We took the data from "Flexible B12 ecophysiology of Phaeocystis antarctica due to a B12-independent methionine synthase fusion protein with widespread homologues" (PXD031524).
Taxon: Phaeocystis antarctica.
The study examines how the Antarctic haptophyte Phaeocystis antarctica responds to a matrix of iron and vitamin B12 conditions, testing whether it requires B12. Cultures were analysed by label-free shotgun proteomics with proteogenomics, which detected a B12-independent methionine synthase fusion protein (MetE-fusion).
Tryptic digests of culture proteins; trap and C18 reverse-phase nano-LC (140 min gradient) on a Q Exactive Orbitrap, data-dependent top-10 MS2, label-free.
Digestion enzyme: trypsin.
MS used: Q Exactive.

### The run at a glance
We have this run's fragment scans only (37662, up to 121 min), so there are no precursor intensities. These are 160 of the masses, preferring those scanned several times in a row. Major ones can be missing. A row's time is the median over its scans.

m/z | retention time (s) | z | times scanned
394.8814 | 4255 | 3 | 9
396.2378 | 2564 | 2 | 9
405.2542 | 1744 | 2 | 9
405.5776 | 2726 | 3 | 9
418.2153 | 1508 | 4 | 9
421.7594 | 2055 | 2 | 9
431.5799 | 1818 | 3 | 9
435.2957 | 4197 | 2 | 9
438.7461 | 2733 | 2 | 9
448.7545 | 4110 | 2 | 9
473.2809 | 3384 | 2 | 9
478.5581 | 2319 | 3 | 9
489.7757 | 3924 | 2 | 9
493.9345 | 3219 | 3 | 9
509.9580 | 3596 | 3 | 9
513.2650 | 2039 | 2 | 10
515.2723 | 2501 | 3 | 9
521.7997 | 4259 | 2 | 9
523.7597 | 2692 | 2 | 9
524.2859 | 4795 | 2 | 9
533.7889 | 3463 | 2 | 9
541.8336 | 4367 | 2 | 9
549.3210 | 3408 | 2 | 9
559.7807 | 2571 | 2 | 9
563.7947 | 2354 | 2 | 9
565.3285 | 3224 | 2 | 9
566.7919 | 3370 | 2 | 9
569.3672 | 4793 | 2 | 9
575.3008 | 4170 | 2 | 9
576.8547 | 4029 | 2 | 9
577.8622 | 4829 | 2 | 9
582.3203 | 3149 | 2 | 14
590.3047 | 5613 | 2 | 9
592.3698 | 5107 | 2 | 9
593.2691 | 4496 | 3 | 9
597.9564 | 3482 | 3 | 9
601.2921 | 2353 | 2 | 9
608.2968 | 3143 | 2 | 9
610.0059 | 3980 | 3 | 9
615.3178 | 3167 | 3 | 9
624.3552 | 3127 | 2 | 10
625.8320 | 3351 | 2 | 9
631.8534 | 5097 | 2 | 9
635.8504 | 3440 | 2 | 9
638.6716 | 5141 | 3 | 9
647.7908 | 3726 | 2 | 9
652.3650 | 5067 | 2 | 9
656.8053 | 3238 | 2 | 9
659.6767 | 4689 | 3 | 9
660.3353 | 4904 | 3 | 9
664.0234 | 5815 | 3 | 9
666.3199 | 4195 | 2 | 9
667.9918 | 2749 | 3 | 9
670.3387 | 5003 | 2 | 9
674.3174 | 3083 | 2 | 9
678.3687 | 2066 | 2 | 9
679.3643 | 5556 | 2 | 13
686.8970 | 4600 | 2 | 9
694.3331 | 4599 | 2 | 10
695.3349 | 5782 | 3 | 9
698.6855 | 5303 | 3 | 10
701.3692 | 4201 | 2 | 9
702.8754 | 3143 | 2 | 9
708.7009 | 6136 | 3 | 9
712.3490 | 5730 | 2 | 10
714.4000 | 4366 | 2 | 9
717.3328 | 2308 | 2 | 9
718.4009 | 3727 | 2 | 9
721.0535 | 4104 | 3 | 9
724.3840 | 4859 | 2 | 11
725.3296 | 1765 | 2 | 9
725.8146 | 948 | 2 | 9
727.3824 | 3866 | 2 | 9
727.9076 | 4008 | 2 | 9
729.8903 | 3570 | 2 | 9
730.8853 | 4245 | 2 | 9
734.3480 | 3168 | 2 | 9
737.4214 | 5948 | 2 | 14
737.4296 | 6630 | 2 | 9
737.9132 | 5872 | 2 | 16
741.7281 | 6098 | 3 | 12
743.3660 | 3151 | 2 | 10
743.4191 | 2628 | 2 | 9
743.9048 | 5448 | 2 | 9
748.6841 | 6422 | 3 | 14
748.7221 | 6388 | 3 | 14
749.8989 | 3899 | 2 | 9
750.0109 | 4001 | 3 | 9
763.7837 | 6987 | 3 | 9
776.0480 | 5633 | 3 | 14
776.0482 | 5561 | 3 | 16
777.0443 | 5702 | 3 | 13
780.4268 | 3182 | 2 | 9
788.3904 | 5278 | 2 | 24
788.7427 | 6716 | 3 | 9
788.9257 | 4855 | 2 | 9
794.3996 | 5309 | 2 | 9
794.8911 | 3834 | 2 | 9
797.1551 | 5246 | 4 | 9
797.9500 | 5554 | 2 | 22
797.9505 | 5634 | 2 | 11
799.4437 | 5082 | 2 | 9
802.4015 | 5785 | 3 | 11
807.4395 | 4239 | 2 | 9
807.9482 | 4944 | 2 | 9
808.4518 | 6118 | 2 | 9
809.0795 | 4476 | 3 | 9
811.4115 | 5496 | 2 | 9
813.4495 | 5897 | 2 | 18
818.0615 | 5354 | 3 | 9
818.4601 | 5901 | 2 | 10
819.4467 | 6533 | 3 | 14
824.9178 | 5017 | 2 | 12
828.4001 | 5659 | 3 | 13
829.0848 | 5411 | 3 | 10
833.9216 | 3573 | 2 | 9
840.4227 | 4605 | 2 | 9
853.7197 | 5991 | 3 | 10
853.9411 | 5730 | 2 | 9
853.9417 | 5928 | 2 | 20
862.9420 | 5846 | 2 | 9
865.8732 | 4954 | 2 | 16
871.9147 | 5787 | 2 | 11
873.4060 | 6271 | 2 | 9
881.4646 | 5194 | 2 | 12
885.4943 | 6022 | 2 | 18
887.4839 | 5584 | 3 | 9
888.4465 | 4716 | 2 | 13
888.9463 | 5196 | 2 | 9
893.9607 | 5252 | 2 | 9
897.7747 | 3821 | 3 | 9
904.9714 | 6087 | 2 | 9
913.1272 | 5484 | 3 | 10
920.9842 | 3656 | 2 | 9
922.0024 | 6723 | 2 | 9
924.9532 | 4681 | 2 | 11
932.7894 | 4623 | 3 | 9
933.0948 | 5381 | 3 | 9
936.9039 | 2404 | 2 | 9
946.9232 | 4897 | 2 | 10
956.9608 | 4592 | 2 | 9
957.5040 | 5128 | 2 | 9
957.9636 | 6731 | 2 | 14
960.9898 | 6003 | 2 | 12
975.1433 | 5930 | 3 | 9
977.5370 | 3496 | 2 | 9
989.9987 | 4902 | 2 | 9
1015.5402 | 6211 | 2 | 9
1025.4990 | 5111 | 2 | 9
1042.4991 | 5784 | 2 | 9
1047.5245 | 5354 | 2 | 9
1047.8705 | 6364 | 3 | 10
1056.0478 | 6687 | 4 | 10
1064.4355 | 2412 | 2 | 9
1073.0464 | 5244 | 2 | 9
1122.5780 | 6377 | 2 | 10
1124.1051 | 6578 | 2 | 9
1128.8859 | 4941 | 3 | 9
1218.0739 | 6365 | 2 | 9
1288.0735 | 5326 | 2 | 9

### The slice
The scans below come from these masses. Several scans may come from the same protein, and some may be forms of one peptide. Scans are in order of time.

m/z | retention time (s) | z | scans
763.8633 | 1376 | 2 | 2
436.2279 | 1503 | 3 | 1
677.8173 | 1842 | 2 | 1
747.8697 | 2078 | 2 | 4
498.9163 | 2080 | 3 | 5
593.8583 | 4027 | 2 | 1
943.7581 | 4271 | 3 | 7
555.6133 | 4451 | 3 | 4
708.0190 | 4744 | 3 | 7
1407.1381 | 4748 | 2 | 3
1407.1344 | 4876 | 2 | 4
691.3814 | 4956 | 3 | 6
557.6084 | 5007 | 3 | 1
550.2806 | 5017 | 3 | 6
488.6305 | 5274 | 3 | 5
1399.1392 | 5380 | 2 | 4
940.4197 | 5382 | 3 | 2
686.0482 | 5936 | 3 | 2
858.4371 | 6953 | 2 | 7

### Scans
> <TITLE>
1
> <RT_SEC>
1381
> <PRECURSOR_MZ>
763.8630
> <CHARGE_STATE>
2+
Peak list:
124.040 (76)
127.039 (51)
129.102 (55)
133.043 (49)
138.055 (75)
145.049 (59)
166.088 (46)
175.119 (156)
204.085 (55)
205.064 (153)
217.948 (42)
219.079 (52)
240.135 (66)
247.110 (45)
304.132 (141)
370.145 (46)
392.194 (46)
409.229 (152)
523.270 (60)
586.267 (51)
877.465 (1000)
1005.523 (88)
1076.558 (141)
What each peak is:
175.119  y1
409.229  y3
523.270  y4
877.465  y8
1005.523  y9
1076.558  y10
205.064  b2
304.132  b3
240.135  b3-64
586.267  b6-64
219.079  int. M(ox)A
247.110  int. M(ox)V
Candidate sequences:
- GM(ox)VM(ox)AQPGSINPHR, confident
From: Elongation factor Tu (tufA, G9FI86)

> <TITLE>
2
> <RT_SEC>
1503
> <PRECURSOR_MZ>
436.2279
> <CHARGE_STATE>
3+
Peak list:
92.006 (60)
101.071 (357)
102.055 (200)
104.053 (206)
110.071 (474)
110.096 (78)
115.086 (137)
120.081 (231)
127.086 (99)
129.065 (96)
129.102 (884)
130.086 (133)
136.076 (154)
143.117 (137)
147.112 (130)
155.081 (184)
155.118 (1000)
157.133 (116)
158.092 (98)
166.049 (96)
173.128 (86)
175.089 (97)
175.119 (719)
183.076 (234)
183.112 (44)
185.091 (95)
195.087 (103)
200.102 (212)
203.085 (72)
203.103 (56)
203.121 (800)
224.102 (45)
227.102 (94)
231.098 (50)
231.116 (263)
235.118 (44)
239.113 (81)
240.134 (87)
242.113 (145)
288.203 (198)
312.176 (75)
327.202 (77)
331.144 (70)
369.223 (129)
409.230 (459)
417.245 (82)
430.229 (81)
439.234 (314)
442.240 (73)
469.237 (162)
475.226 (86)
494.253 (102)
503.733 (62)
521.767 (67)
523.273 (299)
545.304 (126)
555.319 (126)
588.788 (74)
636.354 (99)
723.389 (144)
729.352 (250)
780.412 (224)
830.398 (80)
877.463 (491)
Compared with scan 1, the neutral mass is about 220.05 Da lighter. Shared peaks include that scan's y1, y3, y4 and y8.
What each peak is:
175.119  y1
312.176  y2
409.230  y3
523.273  y4
636.354  y5
723.389  y6
780.412  y7
877.463  y8
439.234  y8^2
231.116  b2
158.092  y1-17
494.253  y9-18^2
203.121  a2
224.102  int. PGS-18
242.113  int. PGS
331.144  int. MAQ
469.237  int. PGSIN
101.071  immonium Q
104.053  immonium M
110.071  immonium H
Candidate sequences:
- VMAQPGSINPHR, confident
From: Elongation factor Tu (tufA, G9FI86)

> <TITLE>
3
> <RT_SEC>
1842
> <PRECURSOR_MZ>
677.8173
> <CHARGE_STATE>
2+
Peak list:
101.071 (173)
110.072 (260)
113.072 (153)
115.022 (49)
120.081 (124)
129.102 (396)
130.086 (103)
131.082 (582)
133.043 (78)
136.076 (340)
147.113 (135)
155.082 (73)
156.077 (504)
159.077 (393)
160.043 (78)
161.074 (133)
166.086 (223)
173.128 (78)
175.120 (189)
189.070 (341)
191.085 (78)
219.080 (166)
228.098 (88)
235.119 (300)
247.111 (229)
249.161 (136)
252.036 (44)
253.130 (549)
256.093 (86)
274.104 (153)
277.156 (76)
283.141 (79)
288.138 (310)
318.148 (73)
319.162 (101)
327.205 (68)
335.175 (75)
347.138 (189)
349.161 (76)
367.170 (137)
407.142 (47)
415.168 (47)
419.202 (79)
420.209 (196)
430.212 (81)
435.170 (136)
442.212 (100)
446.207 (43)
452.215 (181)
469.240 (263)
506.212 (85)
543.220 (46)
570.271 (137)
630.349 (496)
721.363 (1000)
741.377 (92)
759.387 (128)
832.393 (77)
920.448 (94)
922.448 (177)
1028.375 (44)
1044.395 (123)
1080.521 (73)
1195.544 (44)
What each peak is:
156.077  y1
253.130  y2
367.170  y3
721.363  y7
189.070  b2
288.138  b3
435.170  b4
506.212  b5
235.119  y2-18
349.161  y3-18
832.393  y8-17
452.215  y9-17^2
442.212  b5-64
570.271  b6-64
161.074  a2
283.141  int. QPG
318.148  int. VM(ox)A
347.138  int. M(ox)AQ
446.207  int. VM(ox)AQ
469.240  int. PGSIN
101.071  immonium Q
110.072  immonium H
Candidate sequences:
- GMVM(ox)AQPGSINPH, confident
From: Elongation factor Tu (tufA, G9FI86)

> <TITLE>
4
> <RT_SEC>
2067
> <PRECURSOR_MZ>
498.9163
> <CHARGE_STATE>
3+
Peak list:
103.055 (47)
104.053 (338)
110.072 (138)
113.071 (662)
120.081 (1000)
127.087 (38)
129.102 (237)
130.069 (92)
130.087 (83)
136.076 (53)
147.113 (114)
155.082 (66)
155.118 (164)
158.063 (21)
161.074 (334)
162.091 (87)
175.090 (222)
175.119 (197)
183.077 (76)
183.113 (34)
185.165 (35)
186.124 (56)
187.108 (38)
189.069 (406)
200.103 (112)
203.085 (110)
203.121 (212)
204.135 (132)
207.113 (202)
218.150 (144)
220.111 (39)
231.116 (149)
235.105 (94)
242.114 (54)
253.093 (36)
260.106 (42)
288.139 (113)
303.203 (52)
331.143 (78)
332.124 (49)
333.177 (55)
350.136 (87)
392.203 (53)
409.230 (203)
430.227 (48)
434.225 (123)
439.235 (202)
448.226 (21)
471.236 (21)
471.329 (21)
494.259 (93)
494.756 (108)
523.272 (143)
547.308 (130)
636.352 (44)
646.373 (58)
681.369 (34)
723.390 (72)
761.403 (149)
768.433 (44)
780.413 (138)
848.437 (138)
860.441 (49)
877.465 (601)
Compared with scan 1, this peptide measures about 31.98 Da lighter. Shared peaks include scan 1's y1, y3, y4 and y8.
What each peak is:
175.119  y1
409.230  y3
523.272  y4
636.352  y5
723.390  y6
780.413  y7
877.465  y8
439.235  y8^2
189.069  b2
288.139  b3
392.203  y3-17
860.441  y8-17
430.227  y8-18^2
494.259  y9-18^2
494.756  y9-17^2
161.074  a2
242.114  int. PGS
331.143  int. MAQ
104.053  immonium M
110.072  immonium H
Candidate sequences:
- GMVMAQPGSINPHR, confident
From: Elongation factor Tu (tufA, G9FI86)

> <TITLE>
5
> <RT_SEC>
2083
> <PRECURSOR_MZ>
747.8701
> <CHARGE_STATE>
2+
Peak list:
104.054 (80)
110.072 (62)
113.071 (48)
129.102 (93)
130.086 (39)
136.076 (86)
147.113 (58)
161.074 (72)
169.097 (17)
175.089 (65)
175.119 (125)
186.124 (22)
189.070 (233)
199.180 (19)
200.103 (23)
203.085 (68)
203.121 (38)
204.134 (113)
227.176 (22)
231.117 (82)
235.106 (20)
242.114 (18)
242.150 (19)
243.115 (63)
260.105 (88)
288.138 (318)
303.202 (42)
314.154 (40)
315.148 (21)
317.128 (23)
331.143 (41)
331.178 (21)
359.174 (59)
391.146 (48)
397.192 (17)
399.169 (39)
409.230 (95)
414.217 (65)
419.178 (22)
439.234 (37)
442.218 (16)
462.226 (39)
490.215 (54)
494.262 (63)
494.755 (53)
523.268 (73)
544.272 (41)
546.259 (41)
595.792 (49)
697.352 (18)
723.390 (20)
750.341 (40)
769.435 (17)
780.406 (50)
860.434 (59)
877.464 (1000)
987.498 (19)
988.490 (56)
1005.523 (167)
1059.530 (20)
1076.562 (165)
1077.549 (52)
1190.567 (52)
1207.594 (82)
The same neutral mass as scan 4, at another charge and at about the same time. The peaks in common include scan 4's b3, y1, y3, y4, y6, y7, y8 and y8^2.
What each peak is:
175.119  y1
409.230  y3
523.268  y4
723.390  y6
780.406  y7
877.464  y8
439.234  y8^2
1005.523  y9
1076.562  y10
1207.594  y11
189.070  b2
288.138  b3
419.178  b4
490.215  b5
860.434  y8-17
988.490  y9-17
494.262  y9-18^2
494.755  y9-17^2
1059.530  y10-17
1190.567  y11-17
595.792  y11-17^2
161.074  a2
175.089  int. MA-28
200.103  int. AQ
203.085  int. MA
203.121  int. MV-28
231.117  int. MV
242.114  int. PGS
331.143  int. MAQ
104.054  immonium M
110.072  immonium H
Candidate sequences:
- GMVMAQPGSINPHR, confident
From: Elongation factor Tu (tufA, G9FI86)

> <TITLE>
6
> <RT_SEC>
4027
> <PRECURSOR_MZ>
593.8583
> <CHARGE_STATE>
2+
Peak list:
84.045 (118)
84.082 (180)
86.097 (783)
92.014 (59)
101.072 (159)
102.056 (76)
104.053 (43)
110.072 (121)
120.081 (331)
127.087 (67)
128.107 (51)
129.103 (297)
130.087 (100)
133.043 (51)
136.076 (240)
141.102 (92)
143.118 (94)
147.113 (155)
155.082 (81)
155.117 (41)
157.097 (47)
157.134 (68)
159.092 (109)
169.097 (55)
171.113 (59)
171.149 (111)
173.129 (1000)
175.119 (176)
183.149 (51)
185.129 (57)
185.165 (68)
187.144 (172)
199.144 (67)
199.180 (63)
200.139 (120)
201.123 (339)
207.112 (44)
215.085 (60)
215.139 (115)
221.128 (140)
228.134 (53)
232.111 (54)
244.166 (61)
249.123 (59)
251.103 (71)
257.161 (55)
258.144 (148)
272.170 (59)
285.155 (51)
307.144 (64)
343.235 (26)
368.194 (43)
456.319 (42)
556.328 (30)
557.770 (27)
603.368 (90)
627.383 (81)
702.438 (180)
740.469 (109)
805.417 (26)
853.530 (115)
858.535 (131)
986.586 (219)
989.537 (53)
What each peak is:
603.368  y5
702.438  y6
858.535  y8
986.586  y10
201.123  b2
258.144  b3
368.194  b5-18
173.129  a2
228.134  int. VGA
285.155  int. VGAG
343.235  int. VSK(me2)
456.319  int. VSK(me2)I
86.097  immonium L/I
Candidate sequences:
- TVGAGVVSK(me2)ILD, unlikely
From: Elongation factor Tu (tufA, G9FI86), if the peptide is right

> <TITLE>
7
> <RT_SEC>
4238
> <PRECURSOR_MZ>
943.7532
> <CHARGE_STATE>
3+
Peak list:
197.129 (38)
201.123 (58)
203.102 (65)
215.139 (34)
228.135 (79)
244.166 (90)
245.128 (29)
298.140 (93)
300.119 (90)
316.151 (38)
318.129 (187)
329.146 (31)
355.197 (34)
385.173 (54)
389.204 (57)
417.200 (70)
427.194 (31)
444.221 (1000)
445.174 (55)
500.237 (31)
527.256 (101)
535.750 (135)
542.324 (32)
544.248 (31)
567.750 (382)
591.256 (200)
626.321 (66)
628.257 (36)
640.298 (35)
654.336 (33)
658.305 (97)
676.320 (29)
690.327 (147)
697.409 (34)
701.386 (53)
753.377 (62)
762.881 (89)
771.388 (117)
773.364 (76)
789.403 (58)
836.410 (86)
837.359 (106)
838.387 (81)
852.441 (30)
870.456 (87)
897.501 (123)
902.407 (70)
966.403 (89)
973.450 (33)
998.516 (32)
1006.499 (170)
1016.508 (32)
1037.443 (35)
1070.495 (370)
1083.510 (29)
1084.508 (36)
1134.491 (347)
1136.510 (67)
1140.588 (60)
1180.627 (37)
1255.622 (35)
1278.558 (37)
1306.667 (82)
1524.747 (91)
What each peak is:
444.221  y4
591.256  y5
690.327  y6
837.359  y7
966.403  y8
1037.443  y9
1134.491  y10
567.750  y10^2
1278.558  y12
203.102  b2
318.129  b3
417.200  b4
676.320  b7
789.403  b8
427.194  y4-17
527.256  y5-64
773.364  y7-64
902.407  y8-64
1070.495  y10-64
535.750  y10-64^2
300.119  b3-18
500.237  b5-18
658.305  b7-18
771.388  b8-18
870.456  b9-18
998.516  b10-18
389.204  a4
197.129  int. TI-18
201.123  int. VT
215.139  int. TI
228.135  int. VQ
298.140  int. PAE
316.151  int. TDV
385.173  int. SPAE
445.174  int. PAEM(ox)
544.248  int. PAEM(ox)V
Candidate sequences:
- TTDVTGTIVQFTGDDGSPAEM(ox)VM(ox)PGDR, probable
From: Elongation factor Tu (tufA, G9FI86)

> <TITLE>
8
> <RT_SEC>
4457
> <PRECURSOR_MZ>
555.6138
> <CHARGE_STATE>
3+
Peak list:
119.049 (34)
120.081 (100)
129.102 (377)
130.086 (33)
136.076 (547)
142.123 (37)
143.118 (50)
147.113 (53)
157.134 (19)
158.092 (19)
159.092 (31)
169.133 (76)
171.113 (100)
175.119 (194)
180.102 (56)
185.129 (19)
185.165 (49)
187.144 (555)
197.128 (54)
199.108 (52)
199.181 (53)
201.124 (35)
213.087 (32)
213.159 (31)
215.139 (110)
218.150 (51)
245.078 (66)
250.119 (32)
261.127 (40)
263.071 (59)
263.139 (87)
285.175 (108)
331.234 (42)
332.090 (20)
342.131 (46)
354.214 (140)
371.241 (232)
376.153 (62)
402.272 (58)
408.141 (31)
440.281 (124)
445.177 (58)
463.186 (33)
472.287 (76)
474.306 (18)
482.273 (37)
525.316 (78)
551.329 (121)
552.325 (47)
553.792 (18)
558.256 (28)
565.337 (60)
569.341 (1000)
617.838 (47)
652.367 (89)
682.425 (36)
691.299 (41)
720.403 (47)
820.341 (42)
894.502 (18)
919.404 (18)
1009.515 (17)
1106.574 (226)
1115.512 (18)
What each peak is:
175.119  y1
371.241  y3
472.287  y4
569.341  y5
285.175  y5^2
682.425  y6
261.127  b2
376.153  b3
463.186  b4
691.299  b6
820.341  b7
158.092  y1-17
354.214  y3-17
551.329  y5-18
197.128  b2-64
445.177  b4-18
558.256  b5-18
919.404  b8-64
171.113  int. PT-28
199.108  int. PT
201.124  int. SI
245.078  int. DE
263.071  int. M(ox)D
408.141  int. DEY
136.076  immonium Y
Candidate sequences:
- LM(ox)DSIDEYIPTPVR, confident
From: Elongation factor Tu (tufA, G9FI86)

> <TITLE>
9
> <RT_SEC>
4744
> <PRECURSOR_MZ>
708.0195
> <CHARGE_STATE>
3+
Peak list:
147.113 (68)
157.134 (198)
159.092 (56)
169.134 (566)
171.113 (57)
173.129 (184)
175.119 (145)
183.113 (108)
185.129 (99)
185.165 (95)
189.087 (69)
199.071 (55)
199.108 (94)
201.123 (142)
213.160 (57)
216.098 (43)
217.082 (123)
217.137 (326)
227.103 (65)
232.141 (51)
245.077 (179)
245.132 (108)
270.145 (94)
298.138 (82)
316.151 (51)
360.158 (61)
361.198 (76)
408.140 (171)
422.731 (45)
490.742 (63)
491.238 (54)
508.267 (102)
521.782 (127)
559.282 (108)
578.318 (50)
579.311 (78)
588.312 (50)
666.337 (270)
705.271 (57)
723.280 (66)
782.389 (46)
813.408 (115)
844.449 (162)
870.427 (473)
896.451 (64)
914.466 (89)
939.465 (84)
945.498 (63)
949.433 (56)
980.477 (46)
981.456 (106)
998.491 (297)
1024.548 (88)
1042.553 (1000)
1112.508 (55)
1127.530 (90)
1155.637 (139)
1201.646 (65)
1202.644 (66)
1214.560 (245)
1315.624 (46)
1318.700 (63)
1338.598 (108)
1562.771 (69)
What each peak is:
147.113  y1
844.449  y7
422.731  y7^2
945.498  y8
1042.553  y9
521.782  y9^2
1155.637  y10
578.318  y10^2
1318.700  y11
1562.771  y13
939.465  y16^2
245.132  b2
360.158  b3
1024.548  y9-18
217.137  a2
298.138  int. DSI-18
316.151  int. DSI
408.140  int. DEY
Candidate sequences:
- LMDSIDEYIPTPVRDTEK, confident
From: Elongation factor Tu (tufA, G9FI86)

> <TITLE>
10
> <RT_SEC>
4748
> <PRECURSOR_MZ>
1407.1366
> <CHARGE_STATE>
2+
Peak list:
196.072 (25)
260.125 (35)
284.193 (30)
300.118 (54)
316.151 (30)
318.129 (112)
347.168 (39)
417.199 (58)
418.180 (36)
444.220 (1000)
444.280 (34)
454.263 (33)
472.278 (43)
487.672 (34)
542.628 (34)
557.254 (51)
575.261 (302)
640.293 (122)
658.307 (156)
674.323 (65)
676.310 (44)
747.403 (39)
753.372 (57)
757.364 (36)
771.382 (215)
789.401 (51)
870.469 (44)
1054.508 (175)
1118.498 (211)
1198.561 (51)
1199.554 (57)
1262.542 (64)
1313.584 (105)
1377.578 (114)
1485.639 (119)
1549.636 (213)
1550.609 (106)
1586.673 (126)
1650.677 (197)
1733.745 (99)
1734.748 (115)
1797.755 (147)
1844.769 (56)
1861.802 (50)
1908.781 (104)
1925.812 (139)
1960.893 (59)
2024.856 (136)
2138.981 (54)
Relative to scan 7, this peptide measures about 15.98 Da lighter. Recurring here: that scan's b3, b4, b7, b8 and y4. Shifted by that mass: that scan's y10 to 1118.498.
What each peak is:
347.168  y3
444.220  y4
674.323  y6
1118.498  y10
1262.542  y12
1377.578  y13
1549.636  y15
1650.677  y16
1797.755  y17
1925.812  y18
2024.856  y19
318.129  b3
417.199  b4
575.261  b6
676.310  b7
789.401  b8
757.364  y7-64
1313.584  y13-64
1586.673  y16-64
1733.745  y17-64
1861.802  y18-64
1908.781  y18-17
300.118  b3-18
557.254  b6-18
658.307  b7-18
771.382  b8-18
870.469  b9-18
260.125  int. TGT
316.151  int. TDV
1734.748  y17-64 iso1
Candidate sequences:
- TTDVTGTIVQFTGDDGSPAEM(ox)VMPGDR, confident
From: Elongation factor Tu (tufA, G9FI86)

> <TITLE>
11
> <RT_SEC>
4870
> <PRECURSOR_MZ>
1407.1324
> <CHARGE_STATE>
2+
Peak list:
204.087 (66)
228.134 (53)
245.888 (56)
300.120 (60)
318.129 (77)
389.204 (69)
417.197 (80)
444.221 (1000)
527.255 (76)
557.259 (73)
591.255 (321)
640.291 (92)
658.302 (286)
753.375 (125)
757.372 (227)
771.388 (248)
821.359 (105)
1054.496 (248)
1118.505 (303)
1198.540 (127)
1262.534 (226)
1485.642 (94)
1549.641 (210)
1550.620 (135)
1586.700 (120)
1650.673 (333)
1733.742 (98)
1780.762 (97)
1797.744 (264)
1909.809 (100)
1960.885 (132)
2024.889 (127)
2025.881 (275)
Same precursor as scan 10, but 2 min later. A modification may sit on another residue here, which would move the fragments between the two sites. The peaks in common include scan 10's b4, y4, y10, y12, y15, y16, y17 and y19.
What each peak is:
444.221  y4
591.255  y5
821.359  y7
1118.505  y10
1262.534  y12
1549.641  y15
1650.673  y16
1797.744  y17
2024.889  y19
318.129  b3
417.197  b4
527.255  y5-64
1054.496  y10-64
1733.742  y17-64
300.120  b3-18
557.259  b6-18
658.302  b7-18
771.388  b8-18
389.204  a4
228.134  int. VQ
2025.881  y19 iso1
Candidate sequences:
- TTDVTGTIVQFTGDDGSPAEMVM(ox)PGDR, probable
From: Elongation factor Tu (tufA, G9FI86)

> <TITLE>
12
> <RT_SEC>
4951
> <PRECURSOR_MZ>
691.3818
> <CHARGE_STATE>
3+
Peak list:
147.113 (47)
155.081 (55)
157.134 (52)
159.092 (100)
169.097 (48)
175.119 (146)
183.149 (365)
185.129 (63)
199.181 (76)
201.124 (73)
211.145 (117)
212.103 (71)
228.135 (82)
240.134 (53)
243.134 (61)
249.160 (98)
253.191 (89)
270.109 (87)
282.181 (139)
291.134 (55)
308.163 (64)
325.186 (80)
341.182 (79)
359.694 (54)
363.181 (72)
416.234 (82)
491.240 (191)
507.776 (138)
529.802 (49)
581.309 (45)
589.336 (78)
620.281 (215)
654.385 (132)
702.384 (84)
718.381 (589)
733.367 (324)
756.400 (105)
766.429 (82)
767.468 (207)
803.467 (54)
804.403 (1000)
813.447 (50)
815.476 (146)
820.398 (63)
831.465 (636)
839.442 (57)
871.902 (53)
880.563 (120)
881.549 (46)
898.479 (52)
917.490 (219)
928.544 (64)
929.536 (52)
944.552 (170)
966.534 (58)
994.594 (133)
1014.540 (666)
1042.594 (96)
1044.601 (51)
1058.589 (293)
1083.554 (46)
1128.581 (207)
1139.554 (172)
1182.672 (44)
What each peak is:
175.119  y1
363.181  y3
491.240  y4
620.281  y5
733.367  y6
804.403  y7
917.490  y8
1014.540  y9
507.776  y9^2
1128.581  y10
589.336  b5
718.381  b6
359.694  b6^2
831.465  b7
416.234  b7^2
944.552  b8
1058.589  b9
529.802  b9^2
253.191  b2-17
654.385  b6-64
767.468  b7-64
813.447  b7-18
994.594  b9-64
803.467  a7
157.134  int. IA-28
183.149  int. PI-28
185.129  int. IA
211.145  int. PI
212.103  int. NP
228.135  int. IN
243.134  int. EL
282.181  int. PIA
325.186  int. INP
Candidate sequences:
- IK(me2)M(ox)TAELINPIAIEQGMR, probable
From: Elongation factor Tu (tufA, G9FI86)

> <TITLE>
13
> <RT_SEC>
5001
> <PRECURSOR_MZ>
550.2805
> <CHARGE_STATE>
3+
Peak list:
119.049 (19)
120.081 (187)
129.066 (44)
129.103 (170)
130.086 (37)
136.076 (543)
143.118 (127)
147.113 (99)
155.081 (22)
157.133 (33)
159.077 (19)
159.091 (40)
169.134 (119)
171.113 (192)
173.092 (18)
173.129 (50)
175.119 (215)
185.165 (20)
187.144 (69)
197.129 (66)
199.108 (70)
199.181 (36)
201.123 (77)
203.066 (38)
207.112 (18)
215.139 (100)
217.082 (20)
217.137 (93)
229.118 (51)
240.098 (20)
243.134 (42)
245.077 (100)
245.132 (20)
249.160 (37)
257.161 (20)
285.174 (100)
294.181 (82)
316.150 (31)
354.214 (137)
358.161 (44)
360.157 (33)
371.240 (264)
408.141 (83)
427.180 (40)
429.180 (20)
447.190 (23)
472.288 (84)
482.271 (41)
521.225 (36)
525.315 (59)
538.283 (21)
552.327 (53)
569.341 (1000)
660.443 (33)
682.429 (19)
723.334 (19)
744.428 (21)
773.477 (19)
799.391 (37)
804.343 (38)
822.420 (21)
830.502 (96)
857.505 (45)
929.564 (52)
Against scan 8, this peptide measures about 16.00 Da lighter. The peaks in common include that scan's y1, y3, y4, y5, y5^2 and y6. Moved by the same mass: that scan's b2 to 245.132, b3 to 360.157, b4 to 447.190, b7 to 804.343.
What each peak is:
175.119  y1
371.240  y3
472.288  y4
569.341  y5
285.174  y5^2
682.429  y6
245.132  b2
360.157  b3
447.190  b4
804.343  b7
257.161  y2-17
354.214  y3-17
429.180  b4-18
217.137  a2
169.134  int. PV-28
171.113  int. PT-28
173.129  int. SI-28
197.129  int. PV
199.108  int. PT
201.123  int. SI
203.066  int. DS
217.082  int. DE-28
229.118  int. ID
245.077  int. DE
316.150  int. DSI
358.161  int. IDE
408.141  int. DEY
521.225  int. IDEY
136.076  immonium Y
Candidate sequences:
- LMDSIDEYIPTPVR, confident
From: Elongation factor Tu (tufA, G9FI86)

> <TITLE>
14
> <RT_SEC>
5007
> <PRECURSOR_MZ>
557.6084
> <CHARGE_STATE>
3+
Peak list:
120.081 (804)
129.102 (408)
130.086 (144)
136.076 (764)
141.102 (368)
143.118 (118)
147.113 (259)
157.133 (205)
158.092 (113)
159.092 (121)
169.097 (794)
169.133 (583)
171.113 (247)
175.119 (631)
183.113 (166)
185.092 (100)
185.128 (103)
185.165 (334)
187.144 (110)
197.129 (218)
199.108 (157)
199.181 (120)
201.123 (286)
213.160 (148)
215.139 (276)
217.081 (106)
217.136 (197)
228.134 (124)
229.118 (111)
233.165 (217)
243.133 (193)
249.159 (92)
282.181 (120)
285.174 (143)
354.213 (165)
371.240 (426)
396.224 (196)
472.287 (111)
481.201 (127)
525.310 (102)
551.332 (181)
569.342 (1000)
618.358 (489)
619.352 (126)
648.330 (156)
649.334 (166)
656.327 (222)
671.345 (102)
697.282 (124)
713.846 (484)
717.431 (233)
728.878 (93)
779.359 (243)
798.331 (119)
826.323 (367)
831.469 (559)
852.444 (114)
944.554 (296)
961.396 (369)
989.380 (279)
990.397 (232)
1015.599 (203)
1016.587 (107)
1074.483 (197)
Compared with scan 13, this peptide measures about 21.98 Da heavier. Recurring here: scan 13's y1, y3, y4, y5 and y5^2. Moved by the same mass: that scan's b7 to 826.323.
What each peak is:
175.119  y1
371.240  y3
472.287  y4
569.342  y5
285.174  y5^2
656.327  y11^2
713.846  y12^2
779.359  y13^2
697.282  b6
826.323  b7
989.380  b8
158.092  y1-17
354.213  y3-17
228.134  y4-17^2
551.332  y5-18
217.136  a2
798.331  a7
961.396  a8
136.076  immonium Y
Candidate sequences:
- LMDSIDEYIPTPVR and a sodium ion in place of a proton (+21.982 Da), position not fixed by the fragments, probable
From: Elongation factor Tu (tufA, G9FI86)

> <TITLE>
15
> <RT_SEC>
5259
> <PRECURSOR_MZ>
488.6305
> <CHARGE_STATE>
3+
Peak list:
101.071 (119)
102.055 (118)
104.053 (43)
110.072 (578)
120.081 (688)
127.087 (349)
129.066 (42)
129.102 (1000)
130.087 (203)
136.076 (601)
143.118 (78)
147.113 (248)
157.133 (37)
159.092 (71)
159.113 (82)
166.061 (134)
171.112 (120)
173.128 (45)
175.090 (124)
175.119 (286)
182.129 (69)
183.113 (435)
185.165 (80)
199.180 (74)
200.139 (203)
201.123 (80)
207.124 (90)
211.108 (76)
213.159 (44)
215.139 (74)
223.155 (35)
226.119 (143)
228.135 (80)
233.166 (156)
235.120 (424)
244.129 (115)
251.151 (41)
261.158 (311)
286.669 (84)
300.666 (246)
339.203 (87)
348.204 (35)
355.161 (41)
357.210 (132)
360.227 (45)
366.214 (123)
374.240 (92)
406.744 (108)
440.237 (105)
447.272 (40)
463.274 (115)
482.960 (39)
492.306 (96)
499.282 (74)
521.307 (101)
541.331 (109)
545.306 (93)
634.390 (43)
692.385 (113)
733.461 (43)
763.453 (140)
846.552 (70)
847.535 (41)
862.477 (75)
What each peak is:
147.113  y1
261.158  y2
374.240  y3
521.307  y4
634.390  y5
733.461  y6
846.552  y7
492.306  y8^2
228.135  b2
366.214  b7^2
129.102  y1-18
130.087  y1-17
244.129  y2-17
357.210  y3-17
211.108  b2-17
300.666  b6-18^2
406.744  b8-18^2
101.071  a1
200.139  a2
482.960  prec-17^3
348.204  int. PHL
360.227  int. VIF
447.272  int. VPHL
110.072  immonium H
120.081  immonium F
Candidate sequences:
- QVGVPHLVIFLNK, confident
From: Elongation factor Tu (tufA, G9FI86)

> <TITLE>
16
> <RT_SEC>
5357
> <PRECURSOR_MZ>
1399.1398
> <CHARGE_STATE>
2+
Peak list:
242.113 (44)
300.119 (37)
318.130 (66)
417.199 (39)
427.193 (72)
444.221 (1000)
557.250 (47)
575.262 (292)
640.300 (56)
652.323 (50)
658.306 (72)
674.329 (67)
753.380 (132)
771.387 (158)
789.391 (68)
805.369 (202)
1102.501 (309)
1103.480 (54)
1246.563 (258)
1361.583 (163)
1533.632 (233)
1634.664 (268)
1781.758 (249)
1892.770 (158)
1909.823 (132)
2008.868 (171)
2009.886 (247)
Relative to scan 11, the neutral mass is about 15.99 Da lighter. The peaks in common include scan 11's b3, b4 and y4. Shifted by that mass: scan 11's y7 to 805.369, y10 to 1102.501, y12 to 1246.563, y15 to 1533.632, y16 to 1634.664.
What each peak is:
444.221  y4
674.329  y6
805.369  y7
1102.501  y10
1246.563  y12
1361.583  y13
1533.632  y15
1634.664  y16
1781.758  y17
1909.823  y18
2008.868  y19
318.130  b3
417.199  b4
575.262  b6
789.391  b8
427.193  y4-17
1892.770  y18-17
1103.480  y21-17^2
300.119  b3-18
557.250  b6-18
658.306  b7-18
771.387  b8-18
242.113  int. GSP
2009.886  y19 iso1
Candidate sequences:
- TTDVTGTIVQFTGDDGSPAEMVMPGDR, confident
From: Elongation factor Tu (tufA, G9FI86)

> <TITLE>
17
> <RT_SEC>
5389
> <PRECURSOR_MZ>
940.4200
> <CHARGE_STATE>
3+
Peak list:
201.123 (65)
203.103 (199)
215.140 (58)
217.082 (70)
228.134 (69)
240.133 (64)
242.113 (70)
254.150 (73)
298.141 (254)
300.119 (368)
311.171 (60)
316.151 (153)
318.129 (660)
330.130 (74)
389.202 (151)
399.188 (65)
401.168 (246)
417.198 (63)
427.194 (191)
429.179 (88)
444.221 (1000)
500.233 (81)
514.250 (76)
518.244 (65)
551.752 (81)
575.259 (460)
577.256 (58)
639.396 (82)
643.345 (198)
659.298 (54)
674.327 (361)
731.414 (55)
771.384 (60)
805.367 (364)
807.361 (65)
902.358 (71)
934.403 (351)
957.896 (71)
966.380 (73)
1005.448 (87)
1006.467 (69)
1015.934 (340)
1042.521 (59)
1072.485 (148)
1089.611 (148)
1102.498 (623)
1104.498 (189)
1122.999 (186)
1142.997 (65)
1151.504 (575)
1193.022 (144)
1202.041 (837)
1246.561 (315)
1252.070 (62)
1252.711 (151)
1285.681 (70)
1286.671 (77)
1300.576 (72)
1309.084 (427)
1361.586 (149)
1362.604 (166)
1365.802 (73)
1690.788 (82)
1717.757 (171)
Relative to scan 16, the neutral mass is about 21.97 Da heavier. Recurring here: that scan's b4, b6, y4, y6, y7, y10, y12 and y13.
What each peak is:
444.221  y4
674.327  y6
805.367  y7
934.403  y8
1005.448  y9
1102.498  y10
551.752  y10^2
1246.561  y12
1361.586  y13
902.358  y17^2
966.380  y18^2
1015.934  y19^2
1072.485  y20^2
1122.999  y21^2
1151.504  y22^2
1202.041  y23^2
1309.084  y25^2
203.103  b2
318.129  b3
417.198  b4
518.244  b5
575.259  b6
1717.757  b17
427.194  y4-17
957.896  y18-17^2
1142.997  y22-17^2
1193.022  y23-18^2
1300.576  y25-17^2
300.119  b3-18
399.188  b4-18
500.233  b5-18
771.384  b8-18
389.202  a4
201.123  int. VT
215.140  int. TI
217.082  int. TD
228.134  int. VQ
242.113  int. GSP
298.141  int. PAE
316.151  int. TDV
429.179  int. PAEM
Candidate sequences:
- TTDVTGTIVQFTGDDGSPAEMVMPGDR, carrying a sodium ion in place of a proton (+21.982 Da) at an undetermined site, probable
From: Elongation factor Tu (tufA, G9FI86)

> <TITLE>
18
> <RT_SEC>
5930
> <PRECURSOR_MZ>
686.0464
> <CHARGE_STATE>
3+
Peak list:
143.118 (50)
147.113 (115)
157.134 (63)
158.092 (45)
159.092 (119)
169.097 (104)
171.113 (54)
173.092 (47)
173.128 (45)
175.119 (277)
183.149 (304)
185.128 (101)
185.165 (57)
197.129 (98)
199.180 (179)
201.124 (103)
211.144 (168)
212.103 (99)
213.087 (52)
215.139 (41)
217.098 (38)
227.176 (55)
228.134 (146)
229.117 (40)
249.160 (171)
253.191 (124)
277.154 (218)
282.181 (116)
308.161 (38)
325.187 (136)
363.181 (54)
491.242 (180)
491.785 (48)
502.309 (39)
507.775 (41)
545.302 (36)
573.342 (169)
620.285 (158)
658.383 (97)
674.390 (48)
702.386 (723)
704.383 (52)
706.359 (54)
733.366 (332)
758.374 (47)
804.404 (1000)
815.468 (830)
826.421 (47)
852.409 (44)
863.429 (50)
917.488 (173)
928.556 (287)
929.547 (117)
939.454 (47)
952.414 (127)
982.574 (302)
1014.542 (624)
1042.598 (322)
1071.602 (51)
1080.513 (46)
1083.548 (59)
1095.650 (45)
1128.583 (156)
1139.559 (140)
Against scan 12, the neutral mass is about 16.01 Da lighter. Shared peaks include that scan's y4, y5, y6, y7, y8, y9, y9^2 and y10. Shifted by that mass: scan 12's b5 to 573.342, b6 to 702.386, b7 to 815.468, b8 to 928.556, b9 to 1042.598.
What each peak is:
175.119  y1
363.181  y3
491.242  y4
620.285  y5
733.366  y6
804.404  y7
917.488  y8
1014.542  y9
507.775  y9^2
1128.583  y10
502.309  b4
573.342  b5
702.386  b6
815.468  b7
928.556  b8
1042.598  b9
158.092  y1-17
253.191  b2-17
674.390  a6
157.134  int. IA-28
173.092  int. TA
183.149  int. PI-28
185.128  int. IA
199.180  int. LI-28
211.144  int. PI
212.103  int. NP
227.176  int. LI
228.134  int. IN
282.181  int. PIA
325.187  int. INP
Candidate sequences:
- IK(me2)MTAELINPIAIEQGMR, probable
From: Elongation factor Tu (tufA, G9FI86)

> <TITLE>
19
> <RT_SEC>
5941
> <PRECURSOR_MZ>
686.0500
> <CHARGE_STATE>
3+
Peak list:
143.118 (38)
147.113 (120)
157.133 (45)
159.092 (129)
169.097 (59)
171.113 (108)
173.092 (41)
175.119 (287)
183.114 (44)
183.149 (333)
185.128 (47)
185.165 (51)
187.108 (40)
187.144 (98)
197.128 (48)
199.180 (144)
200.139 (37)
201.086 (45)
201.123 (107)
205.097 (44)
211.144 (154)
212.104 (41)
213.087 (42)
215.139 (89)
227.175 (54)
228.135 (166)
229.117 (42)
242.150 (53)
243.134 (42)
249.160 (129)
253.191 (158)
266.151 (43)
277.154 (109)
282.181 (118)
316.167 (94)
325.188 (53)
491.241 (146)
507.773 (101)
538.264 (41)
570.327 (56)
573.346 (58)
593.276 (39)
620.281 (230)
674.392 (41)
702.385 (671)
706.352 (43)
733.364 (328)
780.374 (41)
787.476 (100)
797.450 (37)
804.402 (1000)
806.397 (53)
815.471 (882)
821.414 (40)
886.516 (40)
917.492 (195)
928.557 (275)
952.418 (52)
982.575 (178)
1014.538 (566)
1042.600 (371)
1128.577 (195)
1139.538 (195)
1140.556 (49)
The same precursor as scan 18 and at about the same time. Recurring here: that scan's y4, y5, y6, y7, y8, y9, y9^2 and y10.
What each peak is:
175.119  y1
491.241  y4
620.281  y5
733.364  y6
804.402  y7
917.492  y8
1014.538  y9
507.773  y9^2
1128.577  y10
573.346  b5
702.385  b6
815.471  b7
928.557  b8
1042.600  b9
570.327  b10^2
253.191  b2-17
797.450  b7-18
674.392  a6
787.476  a7
157.133  int. IA-28
173.092  int. TA
183.149  int. PI-28
185.128  int. IA
199.180  int. LI-28
200.139  int. IN-28
201.086  int. AE
211.144  int. PI
212.104  int. NP
215.139  int. EL-28
227.175  int. LI
228.135  int. IN
243.134  int. EL
282.181  int. PIA
325.188  int. INP
Candidate sequences:
- IK(me2)MTAELINPIAIEQGMR, probable
From: Elongation factor Tu (tufA, G9FI86)

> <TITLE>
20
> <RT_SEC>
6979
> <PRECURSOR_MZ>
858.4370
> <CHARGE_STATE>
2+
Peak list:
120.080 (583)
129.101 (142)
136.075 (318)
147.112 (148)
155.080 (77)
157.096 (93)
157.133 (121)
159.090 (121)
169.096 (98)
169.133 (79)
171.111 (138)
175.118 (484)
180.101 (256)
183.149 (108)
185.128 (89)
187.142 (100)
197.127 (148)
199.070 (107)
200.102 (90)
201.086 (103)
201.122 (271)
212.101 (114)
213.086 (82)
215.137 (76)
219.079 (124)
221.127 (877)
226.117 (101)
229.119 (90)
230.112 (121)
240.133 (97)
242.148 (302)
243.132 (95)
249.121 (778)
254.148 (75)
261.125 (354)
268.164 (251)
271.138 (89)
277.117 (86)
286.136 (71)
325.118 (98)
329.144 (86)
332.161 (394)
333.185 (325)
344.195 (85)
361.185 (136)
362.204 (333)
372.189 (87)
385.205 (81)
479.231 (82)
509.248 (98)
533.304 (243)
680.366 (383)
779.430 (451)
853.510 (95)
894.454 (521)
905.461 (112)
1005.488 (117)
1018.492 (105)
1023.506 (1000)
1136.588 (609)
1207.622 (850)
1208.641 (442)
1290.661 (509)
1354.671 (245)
What each peak is:
175.118  y1
333.185  y3
533.304  y5
680.366  y6
779.430  y7
894.454  y8
1023.506  y9
1136.588  y10
1207.622  y11
1354.671  y12
249.121  b2
362.204  b3
509.248  b4
1005.488  y9-18
1290.661  y12-64
344.195  b3-18
1018.492  b9-18
221.127  a2
157.133  int. AI-28
185.128  int. AI
187.142  int. IT-28
197.127  int. IT-18
201.122  int. SI
215.137  int. IT
219.079  int. M(ox)A
243.132  int. IE
261.125  int. LM(ox)
332.161  int. LM(ox)A
479.231  int. FLM(ox)A
120.080  immonium F
Candidate sequences:
- TFLM(ox)AIEDVFSITGR, confident
From: Elongation factor Tu (tufA, G9FI86)

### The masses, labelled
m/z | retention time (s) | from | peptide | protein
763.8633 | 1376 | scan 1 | GM(ox)VM(ox)AQPGSINPHR | tufA
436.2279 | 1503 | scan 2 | VMAQPGSINPHR | tufA
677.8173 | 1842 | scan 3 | GMVM(ox)AQPGSINPH | tufA
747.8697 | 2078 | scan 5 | GMVMAQPGSINPHR | tufA
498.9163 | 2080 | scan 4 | GMVMAQPGSINPHR | tufA
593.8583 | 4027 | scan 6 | TVGAGVVSK(me2)ILD (only a guess) | tufA, if the peptide is right
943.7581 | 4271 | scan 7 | TTDVTGTIVQFTGDDGSPAEM(ox)VM(ox)PGDR | tufA
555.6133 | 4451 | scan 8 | LM(ox)DSIDEYIPTPVR | tufA
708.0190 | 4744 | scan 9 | LMDSIDEYIPTPVRDTEK | tufA
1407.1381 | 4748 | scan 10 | TTDVTGTIVQFTGDDGSPAEM(ox)VMPGDR | tufA
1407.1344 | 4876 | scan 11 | TTDVTGTIVQFTGDDGSPAEMVM(ox)PGDR | tufA
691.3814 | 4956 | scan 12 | IK(me2)M(ox)TAELINPIAIEQGMR | tufA
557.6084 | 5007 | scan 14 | LMDSIDEYIPTPVR with a sodium ion in place of a proton (+21.982 Da); the site is not settled | tufA
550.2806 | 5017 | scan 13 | LMDSIDEYIPTPVR | tufA
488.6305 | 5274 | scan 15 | QVGVPHLVIFLNK | tufA
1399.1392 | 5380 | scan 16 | TTDVTGTIVQFTGDDGSPAEMVMPGDR | tufA
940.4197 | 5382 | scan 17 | TTDVTGTIVQFTGDDGSPAEMVMPGDR, carrying a sodium ion in place of a proton (+21.982 Da) at an undetermined site | tufA
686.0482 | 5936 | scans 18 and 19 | IK(me2)MTAELINPIAIEQGMR | tufA
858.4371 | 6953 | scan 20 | TFLM(ox)AIEDVFSITGR | tufA

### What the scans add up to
- Scans 1, 2, 3, 4, 5, 7, 8, 9, 10, 11, 12, 13, 14, 15, 16, 17, 18, 19 and 20: 9 peptides of Elongation factor Tu (tufA, G9FI86). These scans cover residues 126-138, 202-234, 300-313 and 345-389 of its 409 residues. Scan 6 may belong here too.